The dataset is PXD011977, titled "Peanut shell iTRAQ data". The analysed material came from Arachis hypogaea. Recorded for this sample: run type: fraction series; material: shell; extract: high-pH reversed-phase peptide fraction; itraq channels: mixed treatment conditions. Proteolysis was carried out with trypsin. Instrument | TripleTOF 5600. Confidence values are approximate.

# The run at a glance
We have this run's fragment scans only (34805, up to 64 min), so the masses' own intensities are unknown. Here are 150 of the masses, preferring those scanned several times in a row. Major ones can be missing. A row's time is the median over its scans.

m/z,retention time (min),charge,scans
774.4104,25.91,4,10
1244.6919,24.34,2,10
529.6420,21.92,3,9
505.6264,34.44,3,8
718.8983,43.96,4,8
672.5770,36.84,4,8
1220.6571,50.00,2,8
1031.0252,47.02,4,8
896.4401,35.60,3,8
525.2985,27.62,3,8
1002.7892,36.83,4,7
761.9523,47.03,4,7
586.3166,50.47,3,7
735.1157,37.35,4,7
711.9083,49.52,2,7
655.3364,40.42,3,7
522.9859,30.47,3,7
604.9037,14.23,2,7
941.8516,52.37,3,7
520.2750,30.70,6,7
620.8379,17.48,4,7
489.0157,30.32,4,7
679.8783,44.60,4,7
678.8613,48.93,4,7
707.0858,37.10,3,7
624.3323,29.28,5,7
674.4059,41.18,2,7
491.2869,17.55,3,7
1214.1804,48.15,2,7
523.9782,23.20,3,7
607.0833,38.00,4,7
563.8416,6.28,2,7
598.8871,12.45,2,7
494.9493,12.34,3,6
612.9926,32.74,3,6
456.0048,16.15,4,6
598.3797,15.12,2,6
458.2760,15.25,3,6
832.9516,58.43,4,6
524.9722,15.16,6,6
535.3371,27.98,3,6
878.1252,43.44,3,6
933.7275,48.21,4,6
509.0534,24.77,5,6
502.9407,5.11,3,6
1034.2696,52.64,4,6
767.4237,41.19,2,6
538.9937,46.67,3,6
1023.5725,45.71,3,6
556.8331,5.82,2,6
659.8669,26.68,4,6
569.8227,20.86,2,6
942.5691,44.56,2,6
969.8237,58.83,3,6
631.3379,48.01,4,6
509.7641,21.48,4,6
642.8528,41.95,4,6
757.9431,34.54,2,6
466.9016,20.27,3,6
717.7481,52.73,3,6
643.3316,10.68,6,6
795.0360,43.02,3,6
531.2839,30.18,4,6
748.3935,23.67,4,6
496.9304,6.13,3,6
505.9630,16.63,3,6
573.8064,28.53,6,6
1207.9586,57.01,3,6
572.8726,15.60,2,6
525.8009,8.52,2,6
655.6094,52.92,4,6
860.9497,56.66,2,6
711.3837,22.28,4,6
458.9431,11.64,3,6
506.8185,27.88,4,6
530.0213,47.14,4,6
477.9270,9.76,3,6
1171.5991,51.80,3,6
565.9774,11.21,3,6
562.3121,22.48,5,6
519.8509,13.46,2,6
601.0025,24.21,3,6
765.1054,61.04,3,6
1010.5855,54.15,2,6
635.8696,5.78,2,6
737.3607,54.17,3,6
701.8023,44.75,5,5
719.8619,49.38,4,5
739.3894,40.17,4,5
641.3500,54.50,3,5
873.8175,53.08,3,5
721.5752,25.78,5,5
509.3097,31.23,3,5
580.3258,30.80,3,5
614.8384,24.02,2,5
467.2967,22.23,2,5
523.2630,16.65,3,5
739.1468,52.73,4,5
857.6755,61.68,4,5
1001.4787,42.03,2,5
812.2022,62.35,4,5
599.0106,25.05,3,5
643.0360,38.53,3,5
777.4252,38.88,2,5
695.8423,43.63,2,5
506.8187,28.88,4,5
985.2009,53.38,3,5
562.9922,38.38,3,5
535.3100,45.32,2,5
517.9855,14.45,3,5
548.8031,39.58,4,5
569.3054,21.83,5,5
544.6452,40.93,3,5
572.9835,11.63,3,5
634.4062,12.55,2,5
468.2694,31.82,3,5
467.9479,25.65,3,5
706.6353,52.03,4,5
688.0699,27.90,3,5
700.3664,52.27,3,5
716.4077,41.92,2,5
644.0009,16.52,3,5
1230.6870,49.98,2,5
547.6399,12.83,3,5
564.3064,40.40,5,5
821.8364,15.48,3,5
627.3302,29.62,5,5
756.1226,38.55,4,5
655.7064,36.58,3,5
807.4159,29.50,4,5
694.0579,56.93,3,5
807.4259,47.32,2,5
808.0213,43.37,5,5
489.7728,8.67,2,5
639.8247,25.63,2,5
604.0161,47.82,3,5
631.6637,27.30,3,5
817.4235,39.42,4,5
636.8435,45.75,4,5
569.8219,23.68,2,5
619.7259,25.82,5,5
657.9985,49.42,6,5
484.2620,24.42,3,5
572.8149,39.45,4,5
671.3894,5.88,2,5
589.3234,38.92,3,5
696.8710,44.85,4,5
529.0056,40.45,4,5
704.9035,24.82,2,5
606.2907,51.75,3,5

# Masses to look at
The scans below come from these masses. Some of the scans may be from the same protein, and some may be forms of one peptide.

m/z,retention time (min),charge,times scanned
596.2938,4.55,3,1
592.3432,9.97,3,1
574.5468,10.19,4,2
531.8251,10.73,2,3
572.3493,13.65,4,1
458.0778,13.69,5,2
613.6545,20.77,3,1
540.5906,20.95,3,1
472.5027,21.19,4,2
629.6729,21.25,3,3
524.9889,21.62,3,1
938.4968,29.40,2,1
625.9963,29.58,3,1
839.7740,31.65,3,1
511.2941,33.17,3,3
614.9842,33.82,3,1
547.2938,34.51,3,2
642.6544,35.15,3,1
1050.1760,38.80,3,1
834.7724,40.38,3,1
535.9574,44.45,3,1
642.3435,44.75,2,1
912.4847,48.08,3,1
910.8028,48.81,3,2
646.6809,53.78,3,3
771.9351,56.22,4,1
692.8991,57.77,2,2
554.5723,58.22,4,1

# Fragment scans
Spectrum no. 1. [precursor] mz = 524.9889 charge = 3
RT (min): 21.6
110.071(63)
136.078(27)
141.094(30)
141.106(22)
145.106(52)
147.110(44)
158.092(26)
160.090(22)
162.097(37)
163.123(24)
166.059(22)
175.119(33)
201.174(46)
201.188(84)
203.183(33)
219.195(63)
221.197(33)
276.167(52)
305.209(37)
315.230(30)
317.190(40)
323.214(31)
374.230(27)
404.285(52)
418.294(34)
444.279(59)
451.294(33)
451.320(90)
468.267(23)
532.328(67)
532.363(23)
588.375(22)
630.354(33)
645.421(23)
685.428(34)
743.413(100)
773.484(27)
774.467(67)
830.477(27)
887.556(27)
First choice: (itraq8)-VAGIELPHK(itraq8) with an M+1 precursor
Confidence in the match: 0.99
Source protein: Importin N-terminal domain-containing protein (Ahy_B03g064605, A0A444ZZX6)
Explained peaks:
y(1)	451.320
b(5)	774.467
immonium H	110.071
b(1)	404.285
y(3)	685.428
b(6)	887.556
b(4)	645.421
y(2)	588.375

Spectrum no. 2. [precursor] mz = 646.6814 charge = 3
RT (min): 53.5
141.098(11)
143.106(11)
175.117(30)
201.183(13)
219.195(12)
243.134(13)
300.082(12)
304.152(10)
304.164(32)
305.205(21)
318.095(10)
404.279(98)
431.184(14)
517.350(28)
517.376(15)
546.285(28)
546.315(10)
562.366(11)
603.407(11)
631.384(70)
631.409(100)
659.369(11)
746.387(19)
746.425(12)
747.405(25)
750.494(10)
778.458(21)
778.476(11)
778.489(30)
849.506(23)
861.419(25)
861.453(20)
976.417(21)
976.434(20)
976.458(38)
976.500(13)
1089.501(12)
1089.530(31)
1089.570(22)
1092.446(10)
First choice: (itraq8)-VLNFAIDDSILEER
Confidence in the match: 0.99
Source protein: adenylate kinase (Ahy_A01g002415, A0A445ER63)
Explained peaks:
b(3)	631.409
b(1)	404.279
y(8)	976.458
y(2)	304.164
y(9)	1089.530
y(1)	175.117
y(4)	546.285
y(7)	861.419
b(5)	849.506
y(6)	746.387
int(LE)	243.134
b(4)	778.476
y(5)	659.369
a(3)	603.407

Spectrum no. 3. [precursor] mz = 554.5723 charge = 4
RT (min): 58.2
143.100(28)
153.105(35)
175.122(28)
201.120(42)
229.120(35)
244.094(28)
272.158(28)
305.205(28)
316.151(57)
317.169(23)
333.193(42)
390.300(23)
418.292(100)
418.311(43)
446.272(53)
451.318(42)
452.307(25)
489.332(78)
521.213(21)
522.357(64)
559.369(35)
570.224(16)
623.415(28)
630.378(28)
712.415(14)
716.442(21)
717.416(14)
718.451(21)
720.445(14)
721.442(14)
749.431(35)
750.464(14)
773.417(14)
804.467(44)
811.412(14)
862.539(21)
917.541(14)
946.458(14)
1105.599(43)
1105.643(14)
First choice: (itraq8)-LAPYIQDIFNITAK(itraq8)
Confidence in the match: 0.99
Source protein: Importin N-terminal domain-containing protein (Ahy_B03g064605, A0A444ZZX6)
Explained peaks:
b(1)	418.292
b(2)	489.332
y(2)	522.357
b(7)	1105.599
y(1)	451.318
y(3)	623.415
a(1)	390.300
b(5)	862.539

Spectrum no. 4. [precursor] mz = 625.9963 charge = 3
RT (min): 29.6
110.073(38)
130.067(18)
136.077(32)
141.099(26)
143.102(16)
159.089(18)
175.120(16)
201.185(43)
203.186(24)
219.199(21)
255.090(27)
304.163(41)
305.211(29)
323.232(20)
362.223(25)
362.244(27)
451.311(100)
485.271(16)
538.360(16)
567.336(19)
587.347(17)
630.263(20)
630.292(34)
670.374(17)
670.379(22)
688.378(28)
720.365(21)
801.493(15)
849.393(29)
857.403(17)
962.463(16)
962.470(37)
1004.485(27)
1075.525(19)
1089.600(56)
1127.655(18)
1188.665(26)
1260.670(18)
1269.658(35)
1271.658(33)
First choice: (itraq8)-GPQTLAFNLPNDER
Confidence in the match: 0.99
Source protein: Nudix hydrolase domain-containing protein (Ahy_A04g021623, A0A445DL13)
Explained peaks:
y(2)	304.163
y(5)	630.292
y(11)-H2O	1271.658
y(8)	1004.485
b(4)-H2O	670.379
y(9)	1075.525
b(3)	587.347
y(1)	175.120
b(5)	801.493

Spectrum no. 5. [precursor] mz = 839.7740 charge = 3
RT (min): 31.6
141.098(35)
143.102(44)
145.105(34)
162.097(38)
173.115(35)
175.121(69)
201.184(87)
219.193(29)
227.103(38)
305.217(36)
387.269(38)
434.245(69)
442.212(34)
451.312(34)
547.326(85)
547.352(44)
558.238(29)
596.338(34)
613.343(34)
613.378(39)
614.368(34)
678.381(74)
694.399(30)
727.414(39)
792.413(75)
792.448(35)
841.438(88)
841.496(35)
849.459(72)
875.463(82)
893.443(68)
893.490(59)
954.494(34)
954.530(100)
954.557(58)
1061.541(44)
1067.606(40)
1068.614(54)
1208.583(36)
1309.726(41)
First choice: (itraq8)-EIMNTPAM(ox)QNLINNPEIVR
Confidence in the match: 0.99
Source protein: Ubiquitin domain-containing protein (Ahy_Scaffold1g107194, A0A444WUT7)
Explained peaks:
y(8)	954.530
y(7)	841.438
b(2)	547.326
b(5)-H2O	875.463
b(4)	792.413
b(3)	678.381
y(1)	175.121
b(1)	434.245
b(7)	1061.541
y(11)	1309.726
y(9)	1067.606
y(5)	613.378
y(6)	727.414
int(PE)	227.103
y(3)	387.269
b(8)	1208.583
y(5)-NH3	596.338

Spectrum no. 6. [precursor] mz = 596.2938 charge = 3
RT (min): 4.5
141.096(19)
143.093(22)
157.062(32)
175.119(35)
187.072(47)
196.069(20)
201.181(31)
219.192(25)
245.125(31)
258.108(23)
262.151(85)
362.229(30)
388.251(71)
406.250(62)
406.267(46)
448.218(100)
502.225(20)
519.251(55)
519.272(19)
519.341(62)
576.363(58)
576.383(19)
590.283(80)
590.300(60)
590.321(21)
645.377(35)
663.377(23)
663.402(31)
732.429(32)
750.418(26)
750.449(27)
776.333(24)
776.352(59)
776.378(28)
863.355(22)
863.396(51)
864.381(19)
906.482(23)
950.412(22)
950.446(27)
First choice: (itraq8)-TLGSSSSSGEAAGESR
Confidence in the match: 0.99
Source protein: UBX domain-containing protein (Ahy_B07g088292, A0A444YE37)
Explained peaks:
y(4)	448.218
y(2)	262.151
y(6)	590.283
b(2)	519.341
p-H2O+++	590.300
y(8)	776.352
b(3)	576.363
y(5)	519.251
y(9)	863.396
int(GE)	187.072
b(1)	406.267
b(4)-H2O	645.377
y(1)	175.119
b(5)-H2O	732.429
y(2)-NH3	245.125
b(4)	663.402
b(5)	750.418
int(GEA)	258.108
b(7)-H2O	906.482
y(10)	950.412
y(5)-NH3	502.225

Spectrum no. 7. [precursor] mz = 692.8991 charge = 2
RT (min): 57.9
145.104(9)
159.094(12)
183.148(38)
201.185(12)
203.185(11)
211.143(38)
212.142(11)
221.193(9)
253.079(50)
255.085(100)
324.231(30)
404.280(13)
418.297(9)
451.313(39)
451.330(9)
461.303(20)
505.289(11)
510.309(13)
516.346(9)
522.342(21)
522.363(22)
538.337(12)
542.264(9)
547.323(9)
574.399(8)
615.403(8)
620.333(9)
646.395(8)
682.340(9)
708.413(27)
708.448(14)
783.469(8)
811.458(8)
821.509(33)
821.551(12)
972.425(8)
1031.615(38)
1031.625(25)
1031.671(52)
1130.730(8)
First choice: none found

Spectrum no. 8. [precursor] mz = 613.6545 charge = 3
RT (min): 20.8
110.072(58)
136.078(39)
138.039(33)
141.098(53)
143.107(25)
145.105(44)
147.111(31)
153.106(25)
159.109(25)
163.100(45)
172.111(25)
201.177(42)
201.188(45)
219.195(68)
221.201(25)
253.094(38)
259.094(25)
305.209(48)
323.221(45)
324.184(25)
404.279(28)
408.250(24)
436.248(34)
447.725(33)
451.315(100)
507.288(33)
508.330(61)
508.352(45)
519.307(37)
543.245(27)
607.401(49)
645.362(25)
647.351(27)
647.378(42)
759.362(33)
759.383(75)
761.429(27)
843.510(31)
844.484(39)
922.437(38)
First choice: (itraq8)-MAHDYYFVGK(itraq8)
Confidence in the match: 0.99
Source protein: Uncharacterized protein (Ahy_A07g033223, A0A445C8N2)
Explained peaks:
y(1)	451.315
b(4)	759.383
y(2)	508.330
immonium H	110.072
y(3)	607.401
intact tag	305.209
immonium Y	136.078
b(5)	922.437
b(1)	436.248
b(2)	507.288
b(6)++	543.245
a(1)	408.250

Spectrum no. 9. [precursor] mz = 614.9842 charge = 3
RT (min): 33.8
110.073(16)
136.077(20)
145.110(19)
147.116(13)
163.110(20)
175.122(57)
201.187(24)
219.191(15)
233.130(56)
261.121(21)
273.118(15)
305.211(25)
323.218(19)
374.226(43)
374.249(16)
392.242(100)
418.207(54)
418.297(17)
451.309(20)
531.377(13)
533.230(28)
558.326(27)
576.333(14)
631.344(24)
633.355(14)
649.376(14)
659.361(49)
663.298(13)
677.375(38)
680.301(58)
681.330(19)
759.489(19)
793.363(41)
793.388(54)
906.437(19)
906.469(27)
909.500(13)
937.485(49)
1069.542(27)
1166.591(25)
First choice: (itraq8)-SPSTPYILFDQDR
Confidence in the match: 0.99
Source protein: BED-type domain-containing protein (Ahy_A01g001245, A0A445EMG9)
Explained peaks:
b(1)	392.242
y(5)	680.301
int(PY-CO)	233.130
y(3)	418.207
y(6)	793.388
b(6)	937.485
b(4)-H2O	659.361
b(4)	677.375
y(4)	533.230
y(7)	906.469
b(3)-H2O	558.326
y(8)	1069.542
y(9)	1166.591
intact tag	305.211
int(PY)	261.121
immonium Y	136.077
y(2)-NH3	273.118
b(3)	576.333
a(6)	909.500

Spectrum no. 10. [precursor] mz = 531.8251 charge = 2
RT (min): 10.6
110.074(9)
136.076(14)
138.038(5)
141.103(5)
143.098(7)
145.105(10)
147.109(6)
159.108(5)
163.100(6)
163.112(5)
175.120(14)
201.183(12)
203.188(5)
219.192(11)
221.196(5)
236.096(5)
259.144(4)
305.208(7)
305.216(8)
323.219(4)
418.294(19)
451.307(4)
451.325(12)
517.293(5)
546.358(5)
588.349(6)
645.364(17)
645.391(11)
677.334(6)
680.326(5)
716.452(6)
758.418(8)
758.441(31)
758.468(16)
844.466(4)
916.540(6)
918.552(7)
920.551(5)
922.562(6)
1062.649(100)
First choice: (itraq8)-IGAVAATR
Confidence in the match: 0.85
Not ruled out: (itraq8)-LGATAGLR - 0.10
The fragments do not clearly separate these candidates.
Source protein: Outer envelope pore protein (Ahy_A08g039182, A0A445BW01)
Explained peaks for the first candidate:
p	1062.649
b(1)	418.294
y(7)	645.364
y(1)	175.120
b(5)	716.452
y(6)	588.349
b(3)	546.358
y(2)-NH3	259.144

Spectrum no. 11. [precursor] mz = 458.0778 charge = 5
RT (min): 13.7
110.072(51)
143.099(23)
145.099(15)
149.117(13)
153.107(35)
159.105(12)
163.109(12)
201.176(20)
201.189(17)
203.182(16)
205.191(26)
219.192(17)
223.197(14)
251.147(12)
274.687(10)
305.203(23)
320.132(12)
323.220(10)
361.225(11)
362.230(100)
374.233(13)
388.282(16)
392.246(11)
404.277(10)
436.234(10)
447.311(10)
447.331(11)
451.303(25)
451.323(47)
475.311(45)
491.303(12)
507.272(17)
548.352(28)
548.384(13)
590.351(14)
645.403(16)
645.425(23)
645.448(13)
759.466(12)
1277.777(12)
First choice: (itraq8)-GIVANLHAEK(itraq8)PPK(itraq8)
Confidence in the match: 0.99
Source protein: adenylate kinase (Ahy_A01g002415, A0A445ER63)
Explained peaks:
b(1)	362.230
immonium H	110.072
y(1)	451.323
b(2)	475.311
b(4)	645.425
b(5)	759.466
a(2)	447.331
y(2)++	274.687
y(3)++	323.220

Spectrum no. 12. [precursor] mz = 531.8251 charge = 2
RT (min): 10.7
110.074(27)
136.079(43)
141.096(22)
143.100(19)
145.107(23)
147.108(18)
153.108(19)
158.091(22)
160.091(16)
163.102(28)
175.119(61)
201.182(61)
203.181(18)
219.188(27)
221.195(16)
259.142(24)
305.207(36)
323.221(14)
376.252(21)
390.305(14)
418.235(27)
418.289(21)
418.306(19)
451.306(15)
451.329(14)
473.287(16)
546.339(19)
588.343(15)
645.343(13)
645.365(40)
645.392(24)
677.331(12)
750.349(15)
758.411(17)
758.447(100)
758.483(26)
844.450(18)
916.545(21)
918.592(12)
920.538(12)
First choice: (itraq8)-IGAVAATR
Confidence in the match: 0.45
Not ruled out: (itraq8)-LGATAGLR - 0.25; (itraq8)-LGGIGSVR - 0.25
The fragments do not clearly separate these candidates.
Source protein: Outer envelope pore protein (Ahy_A08g039182, A0A445BW01), if the peptide is right
Explained peaks for the first candidate:
y(1)	175.119
y(7)	645.365
y(4)	418.235
y(2)-NH3	259.142
y(1)-NH3	158.091
b(1)	418.289
y(6)	588.343
a(1)	390.305

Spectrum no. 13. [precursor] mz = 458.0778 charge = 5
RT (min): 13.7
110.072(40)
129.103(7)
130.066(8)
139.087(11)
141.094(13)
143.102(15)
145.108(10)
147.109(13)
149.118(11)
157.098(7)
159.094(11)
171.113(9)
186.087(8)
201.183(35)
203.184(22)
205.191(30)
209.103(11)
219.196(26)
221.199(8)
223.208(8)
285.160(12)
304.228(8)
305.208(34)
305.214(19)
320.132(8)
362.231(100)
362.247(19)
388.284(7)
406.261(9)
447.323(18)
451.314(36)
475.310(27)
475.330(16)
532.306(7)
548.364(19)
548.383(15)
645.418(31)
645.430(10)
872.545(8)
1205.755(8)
The same precursor as scan 11 and at about the same time. The peaks in common include that scan's b(1), b(2), b(4) and y(1).
First choice: (itraq8)-GIVANLHAEK(itraq8)PPK(itraq8)
Confidence in the match: 0.99
Source protein: adenylate kinase (Ahy_A01g002415, A0A445ER63)
Explained peaks:
b(1)	362.231
immonium H	110.072
y(1)	451.314
intact tag	305.208
b(4)	645.418
b(2)	475.310
y(2)	548.364
a(2)	447.323
b(6)	872.545
b(8)-NH3++	532.306

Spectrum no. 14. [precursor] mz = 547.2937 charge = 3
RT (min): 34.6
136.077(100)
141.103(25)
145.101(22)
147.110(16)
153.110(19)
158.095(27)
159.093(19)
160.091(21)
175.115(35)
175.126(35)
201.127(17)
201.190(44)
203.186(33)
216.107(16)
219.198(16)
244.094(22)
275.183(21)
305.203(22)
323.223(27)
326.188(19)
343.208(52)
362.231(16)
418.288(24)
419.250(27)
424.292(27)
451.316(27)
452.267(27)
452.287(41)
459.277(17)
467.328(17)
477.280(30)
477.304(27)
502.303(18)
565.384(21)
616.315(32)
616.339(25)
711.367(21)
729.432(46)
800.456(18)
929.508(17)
First choice: (itraq8)-TAAYEALNEVVR
Confidence in the match: 0.99
Source protein: Importin N-terminal domain-containing protein (Ahy_B03g064605, A0A444ZZX6)
Explained peaks:
immonium Y	136.077
y(6)	729.432
b(2)	477.304
y(1)-NH3	158.095
y(5)	616.339
y(7)	800.456
y(4)	502.303
y(8)	929.508

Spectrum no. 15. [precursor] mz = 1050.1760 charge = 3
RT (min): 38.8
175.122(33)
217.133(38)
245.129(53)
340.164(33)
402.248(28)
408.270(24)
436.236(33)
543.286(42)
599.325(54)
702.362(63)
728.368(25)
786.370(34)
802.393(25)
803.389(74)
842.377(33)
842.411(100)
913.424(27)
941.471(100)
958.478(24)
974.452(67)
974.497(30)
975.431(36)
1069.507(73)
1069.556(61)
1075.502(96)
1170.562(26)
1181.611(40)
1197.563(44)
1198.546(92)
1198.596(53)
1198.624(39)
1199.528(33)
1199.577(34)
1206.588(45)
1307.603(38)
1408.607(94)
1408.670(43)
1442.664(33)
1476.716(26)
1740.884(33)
First choice: (itraq8)-MYENVQEPFLNATTMTGNTGNEQVR
Confidence in the match: 0.99
Source protein: Ubiquitin domain-containing protein (Ahy_Scaffold1g107194, A0A444WUT7)
Explained peaks:
b(5)	941.471
b(4)	842.411
y(10)	1075.502
y(7)	803.389
y(9)	974.452
y(6)	702.362
b(6)	1069.556
b(2)	599.325
int(PF)	245.129
b(7)	1198.596
y(13)	1408.670
int(PF-CO)	217.133
y(12)	1307.603
y(7)-NH3	786.370
b(12)	1740.884
y(1)	175.122
b(9)	1442.664
y(3)	402.248
b(3)	728.368

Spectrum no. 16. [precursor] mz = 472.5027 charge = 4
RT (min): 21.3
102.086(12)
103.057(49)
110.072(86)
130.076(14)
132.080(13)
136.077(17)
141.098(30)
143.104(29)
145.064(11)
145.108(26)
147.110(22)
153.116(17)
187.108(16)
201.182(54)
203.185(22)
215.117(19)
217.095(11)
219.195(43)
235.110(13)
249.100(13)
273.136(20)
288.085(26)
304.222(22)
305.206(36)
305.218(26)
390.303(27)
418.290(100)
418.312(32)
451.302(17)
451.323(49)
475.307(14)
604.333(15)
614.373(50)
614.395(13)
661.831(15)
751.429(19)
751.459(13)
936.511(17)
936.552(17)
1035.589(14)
First choice: (itraq8)-LFDGDVGQHYK(itraq8)
Confidence in the match: 0.99
Source protein: Bet v I/Major latex protein domain-containing protein (Ahy_B08g090263, A0A444XZU4)
Explained peaks:
b(1)	418.290
immonium H	110.072
y(2)	614.373
y(1)	451.323
a(1)	390.303
y(3)	751.429
y(5)	936.511
immonium Y	136.077
y(8)++	604.333
y(9)++	661.831
y(6)	1035.589

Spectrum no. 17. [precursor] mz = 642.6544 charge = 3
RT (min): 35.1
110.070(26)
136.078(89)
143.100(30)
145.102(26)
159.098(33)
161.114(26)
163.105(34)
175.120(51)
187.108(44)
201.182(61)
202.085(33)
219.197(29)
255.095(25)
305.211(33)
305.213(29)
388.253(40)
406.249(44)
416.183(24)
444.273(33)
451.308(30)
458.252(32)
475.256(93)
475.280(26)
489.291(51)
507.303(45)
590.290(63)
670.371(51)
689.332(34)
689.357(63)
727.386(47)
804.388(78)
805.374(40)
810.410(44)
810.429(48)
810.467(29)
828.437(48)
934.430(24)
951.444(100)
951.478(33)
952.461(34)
First choice: (itraq8)-TTYGTFFDVDSNVR
Confidence in the match: 0.99
Source protein: a variant or close relative of Uncharacterized protein (Ahy_A07g033223, A0A445C8N2)
Explained peaks:
y(8)	951.444
y(4)	475.256
immonium Y	136.078
y(7)	804.388
y(5)	590.290
y(6)	689.357
b(3)	670.371
y(1)	175.120
b(2)-H2O	489.291
b(5)-H2O	810.429
b(5)	828.437
b(4)	727.386
b(2)	507.303
intact tag	305.213
y(8)-NH3	934.430

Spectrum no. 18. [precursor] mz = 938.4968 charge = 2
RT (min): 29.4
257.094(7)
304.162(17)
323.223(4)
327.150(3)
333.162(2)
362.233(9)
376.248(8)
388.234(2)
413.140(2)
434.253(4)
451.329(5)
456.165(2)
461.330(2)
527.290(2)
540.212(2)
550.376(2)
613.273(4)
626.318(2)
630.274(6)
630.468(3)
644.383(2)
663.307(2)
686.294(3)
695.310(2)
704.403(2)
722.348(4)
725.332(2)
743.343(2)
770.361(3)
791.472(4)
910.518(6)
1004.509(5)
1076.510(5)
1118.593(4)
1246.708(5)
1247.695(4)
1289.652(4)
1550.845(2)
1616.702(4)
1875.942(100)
First choice: (itraq8)-GPQTLAFNLPNDER
Confidence in the match: 0.90
Source protein: Nudix hydrolase domain-containing protein (Ahy_A04g021623, A0A445DL13)
Explained peaks:
y(2)	304.162
b(1)	362.233
y(5)	630.274
b(9)	1246.708
y(11)	1289.652

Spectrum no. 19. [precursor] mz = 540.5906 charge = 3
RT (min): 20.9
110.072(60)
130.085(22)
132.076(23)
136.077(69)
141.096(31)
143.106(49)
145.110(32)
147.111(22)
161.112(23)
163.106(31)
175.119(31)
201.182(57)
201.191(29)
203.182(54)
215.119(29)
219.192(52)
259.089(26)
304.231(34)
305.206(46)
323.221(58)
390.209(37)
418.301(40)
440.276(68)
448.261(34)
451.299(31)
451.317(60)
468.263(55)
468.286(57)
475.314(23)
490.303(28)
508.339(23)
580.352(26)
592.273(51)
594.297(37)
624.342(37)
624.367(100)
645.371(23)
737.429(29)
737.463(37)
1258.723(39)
First choice: (itraq8)-YVGLMC(cam)SDQSR
Confidence in the match: 0.75
Source protein: Uncharacterized protein (Ahy_A07g033223, A0A445C8N2), if the peptide is right
Explained peaks:
b(3)	624.367
immonium Y	136.077
a(1)	440.276
y(5)	592.273
y(3)	390.209
b(4)	737.463
y(1)	175.119

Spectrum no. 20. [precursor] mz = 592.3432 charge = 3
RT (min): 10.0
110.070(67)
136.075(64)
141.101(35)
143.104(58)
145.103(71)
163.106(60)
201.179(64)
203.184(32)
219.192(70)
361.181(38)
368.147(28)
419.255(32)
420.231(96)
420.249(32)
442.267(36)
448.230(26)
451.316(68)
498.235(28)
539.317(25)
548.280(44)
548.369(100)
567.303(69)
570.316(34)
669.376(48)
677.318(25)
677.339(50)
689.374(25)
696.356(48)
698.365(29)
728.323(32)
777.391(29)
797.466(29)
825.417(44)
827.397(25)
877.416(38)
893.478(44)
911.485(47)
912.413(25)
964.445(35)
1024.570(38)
First choice: (itraq8)-HQVQNLAMPK(itraq8) with an M+1 precursor
Confidence in the match: 0.90
Source protein: Uncharacterized protein (Ahy_A07g033223, A0A445C8N2)
Explained peaks:
y(2)	548.369
y(1)	451.316
immonium H	110.070
b(5)	911.485
b(5)-H2O	893.478
b(6)	1024.570
b(1)	442.267
b(2)	570.316
b(4)	797.466
b(7)-H2O++	539.317

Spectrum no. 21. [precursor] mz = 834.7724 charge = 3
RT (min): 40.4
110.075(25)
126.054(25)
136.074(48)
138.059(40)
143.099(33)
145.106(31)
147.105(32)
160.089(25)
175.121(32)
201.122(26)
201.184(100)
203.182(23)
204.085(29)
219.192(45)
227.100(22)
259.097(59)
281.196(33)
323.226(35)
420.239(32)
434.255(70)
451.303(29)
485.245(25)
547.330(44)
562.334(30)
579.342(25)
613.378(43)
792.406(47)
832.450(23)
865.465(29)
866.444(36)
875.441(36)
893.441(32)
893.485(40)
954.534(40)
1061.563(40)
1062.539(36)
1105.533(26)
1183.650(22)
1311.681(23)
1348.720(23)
First choice: (itraq8)-EIMNTPAMQNLINNPEIVR with an M+1 precursor
Confidence in the match: 0.50
Not ruled out: (itraq8)-EIMNTPAMQN(deam)LINNPEIVR - 0.05
Either deamidation, or the instrument picked a heavier isotope.
Source protein: Ubiquitin domain-containing protein (Ahy_Scaffold1g107194, A0A444WUT7), if the peptide is right
Explained peaks for the first candidate:
b(1)	434.255
b(2)	547.330
y(5)	613.378
y(8)	954.534
b(5)	893.485
b(7)	1061.563
y(1)	175.121

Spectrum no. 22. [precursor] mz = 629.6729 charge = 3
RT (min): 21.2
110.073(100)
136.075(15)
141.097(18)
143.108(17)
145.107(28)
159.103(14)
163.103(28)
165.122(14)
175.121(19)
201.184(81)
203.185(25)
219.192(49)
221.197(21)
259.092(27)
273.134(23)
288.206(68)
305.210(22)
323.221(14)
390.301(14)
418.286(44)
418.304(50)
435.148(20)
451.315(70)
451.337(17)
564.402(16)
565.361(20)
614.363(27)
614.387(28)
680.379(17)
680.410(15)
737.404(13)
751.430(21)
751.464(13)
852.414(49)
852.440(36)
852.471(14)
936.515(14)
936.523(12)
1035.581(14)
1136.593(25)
Same neutral mass as scan 16, in a different charge state and at about the same time. Shared peaks include that scan's y(1), y(2), y(3), y(5) and y(6).
First choice: (itraq8)-LFDGDVGQHYK(itraq8)
Confidence in the match: 0.99
Source protein: Bet v I/Major latex protein domain-containing protein (Ahy_B08g090263, A0A444XZU4)
Explained peaks:
immonium H	110.073
y(1)	451.315
b(1)	418.304
b(5)	852.440
y(2)	614.387
b(8)	1136.593
intact tag	305.210
y(3)	751.430
int(FDGD)	435.148
b(2)	565.361
b(3)	680.379
immonium Y	136.075
a(1)	390.301
y(6)	1035.581
b(4)	737.404
y(5)	936.523

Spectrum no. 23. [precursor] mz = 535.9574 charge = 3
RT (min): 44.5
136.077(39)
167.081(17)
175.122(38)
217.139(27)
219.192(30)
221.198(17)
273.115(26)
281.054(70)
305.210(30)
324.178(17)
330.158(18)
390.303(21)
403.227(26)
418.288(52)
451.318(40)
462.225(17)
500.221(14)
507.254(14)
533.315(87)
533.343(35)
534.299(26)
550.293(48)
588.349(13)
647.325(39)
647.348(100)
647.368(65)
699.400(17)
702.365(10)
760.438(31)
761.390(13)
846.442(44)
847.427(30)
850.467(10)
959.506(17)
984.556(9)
First choice: (itraq8)-LDPSELPFLDR
Confidence in the match: 0.99
Source protein: Spermidine hydroxycinnamoyl transferase (Ahy_B05g074902, A0A444Z027)
Explained peaks:
y(5)	647.348
b(2)	533.315
b(1)	418.288
y(4)	550.293
b(5)	846.442
y(1)	175.122
y(6)	760.438
intact tag	305.210
y(2)-NH3	273.115
y(3)	403.227
a(1)	390.303
y(5)++	324.178
b(4)-H2O	699.400

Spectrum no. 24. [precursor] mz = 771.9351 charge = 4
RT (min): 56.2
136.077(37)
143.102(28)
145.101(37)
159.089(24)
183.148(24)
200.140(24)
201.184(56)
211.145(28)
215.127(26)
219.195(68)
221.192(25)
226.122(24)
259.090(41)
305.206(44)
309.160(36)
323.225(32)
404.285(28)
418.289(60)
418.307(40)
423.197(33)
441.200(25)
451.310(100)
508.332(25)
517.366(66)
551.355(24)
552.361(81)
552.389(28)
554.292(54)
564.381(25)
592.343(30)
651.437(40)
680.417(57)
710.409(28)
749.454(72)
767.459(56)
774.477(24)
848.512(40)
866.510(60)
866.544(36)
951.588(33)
First choice: (itraq8)-LVYSVPGATNILEMPLMTAQVTK(itraq8)
Confidence in the match: 0.90
Source protein: Omega-hydroxypalmitate O-feruloyl transferase (Ahy_B08g089022, A0A444XWG1)
Explained peaks:
y(1)	451.310
y(2)	552.361
b(4)-H2O	749.454
b(2)	517.366
b(1)	418.289
b(3)	680.417
b(4)	767.459
int(PGATNI)	554.292
b(5)-H2O	848.512
y(3)	651.437
immonium Y	136.077
b(5)	866.544
y(6)	951.588
int(PL)	211.145
int(PL-CO)	183.148

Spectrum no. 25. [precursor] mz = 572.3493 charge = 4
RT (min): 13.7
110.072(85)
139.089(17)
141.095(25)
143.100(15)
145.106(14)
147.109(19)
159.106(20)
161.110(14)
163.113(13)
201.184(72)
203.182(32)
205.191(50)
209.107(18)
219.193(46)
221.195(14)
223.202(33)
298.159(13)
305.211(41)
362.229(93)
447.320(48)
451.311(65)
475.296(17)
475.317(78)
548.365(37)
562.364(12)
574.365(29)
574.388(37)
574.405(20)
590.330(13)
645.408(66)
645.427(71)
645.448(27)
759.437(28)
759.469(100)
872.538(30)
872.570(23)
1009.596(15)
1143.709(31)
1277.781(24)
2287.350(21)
Same neutral mass as scan 11, at another charge and at about the same time. Shared peaks include scan 11's b(1), b(2), b(4), b(5) and y(1).
First choice: (itraq8)-GIVANLHAEK(itraq8)PPK(itraq8)
Confidence in the match: 0.99
Source protein: adenylate kinase (Ahy_A01g002415, A0A445ER63)
Explained peaks:
b(5)	759.469
b(1)	362.229
immonium H	110.072
b(2)	475.317
b(4)	645.427
y(1)	451.311
a(2)	447.320
intact tag	305.211
b(3)	574.388
y(2)	548.365
b(6)	872.538
y(6)	1277.781
b(7)	1009.596

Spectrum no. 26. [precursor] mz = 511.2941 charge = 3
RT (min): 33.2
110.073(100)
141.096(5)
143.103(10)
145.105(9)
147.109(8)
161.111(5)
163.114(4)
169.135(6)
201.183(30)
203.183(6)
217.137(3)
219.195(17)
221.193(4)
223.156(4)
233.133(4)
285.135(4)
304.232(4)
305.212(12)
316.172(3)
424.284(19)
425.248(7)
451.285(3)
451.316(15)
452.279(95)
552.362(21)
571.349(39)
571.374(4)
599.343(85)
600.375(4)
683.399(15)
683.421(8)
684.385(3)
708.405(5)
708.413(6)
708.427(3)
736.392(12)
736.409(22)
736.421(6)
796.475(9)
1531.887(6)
First choice: (itraq8)-FFHLMTK(itraq8)
Confidence in the match: 0.99
Source protein: Bet v I/Major latex protein domain-containing protein (Ahy_B08g090263, A0A444XZU4)
Explained peaks:
immonium H	110.073
b(1)	452.279
b(2)	599.343
a(2)	571.349
b(3)	736.409
y(2)	552.362
a(1)	424.284
y(1)	451.316
y(3)	683.399
intact tag	305.212
y(4)	796.475
b(4)++	425.248
p	1531.887
a(3)	708.413
int(FH)	285.135

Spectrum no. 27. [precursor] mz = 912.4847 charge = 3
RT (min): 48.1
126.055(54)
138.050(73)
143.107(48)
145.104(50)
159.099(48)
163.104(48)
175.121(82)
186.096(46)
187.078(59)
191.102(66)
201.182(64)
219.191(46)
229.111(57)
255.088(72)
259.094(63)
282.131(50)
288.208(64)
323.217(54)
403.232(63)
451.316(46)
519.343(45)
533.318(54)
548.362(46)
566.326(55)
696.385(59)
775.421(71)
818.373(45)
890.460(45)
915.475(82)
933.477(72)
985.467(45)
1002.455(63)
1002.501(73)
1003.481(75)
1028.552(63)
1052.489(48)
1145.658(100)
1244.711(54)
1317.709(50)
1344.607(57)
First choice: (itraq8)-DINQGTLVVFNLDPSVSNDDLR
Confidence in the match: 0.90
Source protein: RRM domain-containing protein (Ahy_A07g031393, A0A445C3Q2)
Explained peaks:
b(8)	1145.658
y(1)	175.121
b(6)-H2O	915.475
y(9)	1002.501
b(6)	933.477
b(4)	775.421
y(2)	288.208
b(7)-H2O	1028.552
y(3)	403.232
b(2)	533.318
b(9)	1244.711
y(9)-NH3	985.467

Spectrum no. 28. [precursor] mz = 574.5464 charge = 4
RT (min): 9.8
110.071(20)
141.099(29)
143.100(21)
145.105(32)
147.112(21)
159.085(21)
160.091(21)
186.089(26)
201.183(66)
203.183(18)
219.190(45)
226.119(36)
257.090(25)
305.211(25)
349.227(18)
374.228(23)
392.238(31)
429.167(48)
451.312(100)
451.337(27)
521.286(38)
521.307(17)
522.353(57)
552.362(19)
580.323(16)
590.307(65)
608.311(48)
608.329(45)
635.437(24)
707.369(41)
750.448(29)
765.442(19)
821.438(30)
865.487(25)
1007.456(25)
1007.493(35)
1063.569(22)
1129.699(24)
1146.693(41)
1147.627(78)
First choice: (itraq8)-SESVNADPQPTN(deam)DLAK(itraq8)
Confidence in the match: 0.85
Source protein: BED-type domain-containing protein (Ahy_A01g001245, A0A445EMG9)
Explained peaks:
y(1)	451.312
b(3)-H2O	590.307
y(2)	522.353
b(3)	608.311
b(2)	521.286
b(7)	1007.493
b(1)	392.238
b(5)	821.438
intact tag	305.211
y(5)	865.487
y(3)	635.437
a(3)	580.323

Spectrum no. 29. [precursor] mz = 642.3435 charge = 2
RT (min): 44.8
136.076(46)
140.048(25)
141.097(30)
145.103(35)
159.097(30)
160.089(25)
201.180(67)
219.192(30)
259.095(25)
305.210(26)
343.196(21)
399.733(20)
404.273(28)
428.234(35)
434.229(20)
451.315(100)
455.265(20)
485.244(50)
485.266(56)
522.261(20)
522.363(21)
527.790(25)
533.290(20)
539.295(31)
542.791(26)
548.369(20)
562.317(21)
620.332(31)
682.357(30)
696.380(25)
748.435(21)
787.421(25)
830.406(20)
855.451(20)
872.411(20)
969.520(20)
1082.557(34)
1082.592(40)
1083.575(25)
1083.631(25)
First choice: not identified

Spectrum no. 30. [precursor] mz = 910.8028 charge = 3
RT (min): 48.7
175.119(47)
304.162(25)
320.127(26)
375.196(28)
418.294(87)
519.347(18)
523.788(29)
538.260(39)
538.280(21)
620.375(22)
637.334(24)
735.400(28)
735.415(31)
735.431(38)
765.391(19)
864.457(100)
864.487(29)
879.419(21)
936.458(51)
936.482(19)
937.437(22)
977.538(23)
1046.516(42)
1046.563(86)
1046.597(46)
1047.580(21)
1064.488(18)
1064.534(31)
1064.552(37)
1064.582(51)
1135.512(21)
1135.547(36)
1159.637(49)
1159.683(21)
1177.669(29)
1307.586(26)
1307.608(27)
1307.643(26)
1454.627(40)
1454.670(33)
First choice: (itraq8)-ITTDEISIVFGDAQGNQVYAER
Confidence in the match: 0.99
Source protein: Embryo-specific protein (Ahy_A05g023889, A0A445D4T4)
Explained peaks:
b(5)	864.457
b(1)	418.294
b(7)-H2O	1046.563
b(7)	1064.582
y(8)	936.458
b(8)-H2O	1159.637
y(1)	175.119
y(9)-H2O	1046.516
y(4)	538.260
y(10)	1135.547
y(13)	1454.670
b(4)	735.415
b(8)	1177.669
y(3)	375.196
y(12)	1307.608
int(FGD)	320.127
y(2)	304.162
y(5)	637.334
b(6)	977.538
y(7)	879.419
y(6)	765.391
b(2)	519.347

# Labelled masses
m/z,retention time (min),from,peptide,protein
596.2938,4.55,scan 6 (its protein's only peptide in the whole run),(itraq8)-TLGSSSSSGEAAGESR,UBX domain-containing protein (A0A444YE37) (rests on one peptide)
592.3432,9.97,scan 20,(itraq8)-HQVQNLAMPK(itraq8) with an M+1 precursor,Uncharacterized protein (A0A445C8N2)
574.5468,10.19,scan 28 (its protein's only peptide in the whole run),(itraq8)-SESVNADPQPTN(deam)DLAK(itraq8),BED-type domain-containing protein (A0A445EMG9) (rests on one peptide)
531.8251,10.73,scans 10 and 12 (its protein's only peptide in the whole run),(itraq8)-IGAVAATR,Outer envelope pore protein (A0A445BW01) (rests on one peptide)
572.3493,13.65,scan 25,(itraq8)-GIVANLHAEK(itraq8)PPK(itraq8),adenylate kinase (A0A445ER63)
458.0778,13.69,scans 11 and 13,(itraq8)-GIVANLHAEK(itraq8)PPK(itraq8),adenylate kinase (A0A445ER63)
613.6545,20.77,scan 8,(itraq8)-MAHDYYFVGK(itraq8),Uncharacterized protein (A0A445C8N2)
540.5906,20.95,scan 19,(itraq8)-YVGLMC(cam)SDQSR (uncertain),"Uncharacterized protein (A0A445C8N2), if the peptide is right"
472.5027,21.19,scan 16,(itraq8)-LFDGDVGQHYK(itraq8),Bet v I/Major latex protein domain-containing protein (A0A444XZU4)
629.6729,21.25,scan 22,(itraq8)-LFDGDVGQHYK(itraq8),Bet v I/Major latex protein domain-containing protein (A0A444XZU4)
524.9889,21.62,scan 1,(itraq8)-VAGIELPHK(itraq8) with an M+1 precursor,Importin N-terminal domain-containing protein (A0A444ZZX6)
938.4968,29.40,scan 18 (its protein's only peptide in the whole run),(itraq8)-GPQTLAFNLPNDER,Nudix hydrolase domain-containing protein (A0A445DL13) (rests on one peptide)
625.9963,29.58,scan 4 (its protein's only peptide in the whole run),(itraq8)-GPQTLAFNLPNDER,Nudix hydrolase domain-containing protein (A0A445DL13) (rests on one peptide)
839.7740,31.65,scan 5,(itraq8)-EIMNTPAM(ox)QNLINNPEIVR,Ubiquitin domain-containing protein (A0A444WUT7)
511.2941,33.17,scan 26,(itraq8)-FFHLMTK(itraq8),Bet v I/Major latex protein domain-containing protein (A0A444XZU4)
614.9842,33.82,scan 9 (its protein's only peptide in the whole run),(itraq8)-SPSTPYILFDQDR,BED-type domain-containing protein (A0A445EMG9) (rests on one peptide)
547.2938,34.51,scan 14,(itraq8)-TAAYEALNEVVR,Importin N-terminal domain-containing protein (A0A444ZZX6)
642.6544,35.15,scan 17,(itraq8)-TTYGTFFDVDSNVR,a variant or close relative of Uncharacterized protein (A0A445C8N2)
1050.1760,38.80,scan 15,(itraq8)-MYENVQEPFLNATTMTGNTGNEQVR,Ubiquitin domain-containing protein (A0A444WUT7)
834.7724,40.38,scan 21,(itraq8)-EIMNTPAMQNLINNPEIVR with an M+1 precursor (uncertain),"Ubiquitin domain-containing protein (A0A444WUT7), if the peptide is right"
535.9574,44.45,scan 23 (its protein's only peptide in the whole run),(itraq8)-LDPSELPFLDR,Spermidine hydroxycinnamoyl transferase (A0A444Z027) (rests on one peptide)
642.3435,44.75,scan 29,unlabelled,-
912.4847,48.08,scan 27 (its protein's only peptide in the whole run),(itraq8)-DINQGTLVVFNLDPSVSNDDLR,RRM domain-containing protein (A0A445C3Q2) (rests on one peptide)
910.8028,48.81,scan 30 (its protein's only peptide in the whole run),(itraq8)-ITTDEISIVFGDAQGNQVYAER,Embryo-specific protein (A0A445D4T4) (rests on one peptide)
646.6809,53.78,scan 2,(itraq8)-VLNFAIDDSILEER,adenylate kinase (A0A445ER63)
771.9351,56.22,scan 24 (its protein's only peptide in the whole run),(itraq8)-LVYSVPGATNILEMPLMTAQVTK(itraq8),Omega-hydroxypalmitate O-feruloyl transferase (A0A444XWG1) (rests on one peptide)
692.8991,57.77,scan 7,unlabelled,-
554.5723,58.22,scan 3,(itraq8)-LAPYIQDIFNITAK(itraq8),Importin N-terminal domain-containing protein (A0A444ZZX6)

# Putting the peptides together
- Scans 1, 3 and 14: 3 peptides of Importin N-terminal domain-containing protein (Ahy_B03g064605, A0A444ZZX6). These scans cover residues 201-209, 336-349 and 607-618 of its 952 residues.
- Scans 2, 11, 13 and 25: 2 peptides of adenylate kinase (Ahy_A01g002415, A0A445ER63). These scans cover residues 143-156 and 223-235 of its 247 residues.
- Scans 5 and 15: 2 peptides of Ubiquitin domain-containing protein (Ahy_Scaffold1g107194, A0A444WUT7). These scans cover residues 172-190 and 259-283 of its 531 residues. Scan 21 may belong here too.
- Scans 8, 17 and 20: 3 peptides of Uncharacterized protein (Ahy_A07g033223, A0A445C8N2) or of its close relatives. Scan 19 may belong here too.
- Scans 9 and 28: 2 peptides of BED-type domain-containing protein (Ahy_A01g001245, A0A445EMG9). These scans cover residues 61-76 and 578-590 of its 919 residues.
- Scans 16, 22 and 26: 2 peptides of Bet v I/Major latex protein domain-containing protein (Ahy_B08g090263, A0A444XZU4). These scans cover residues 34-40 and 102-112 of its 167 residues.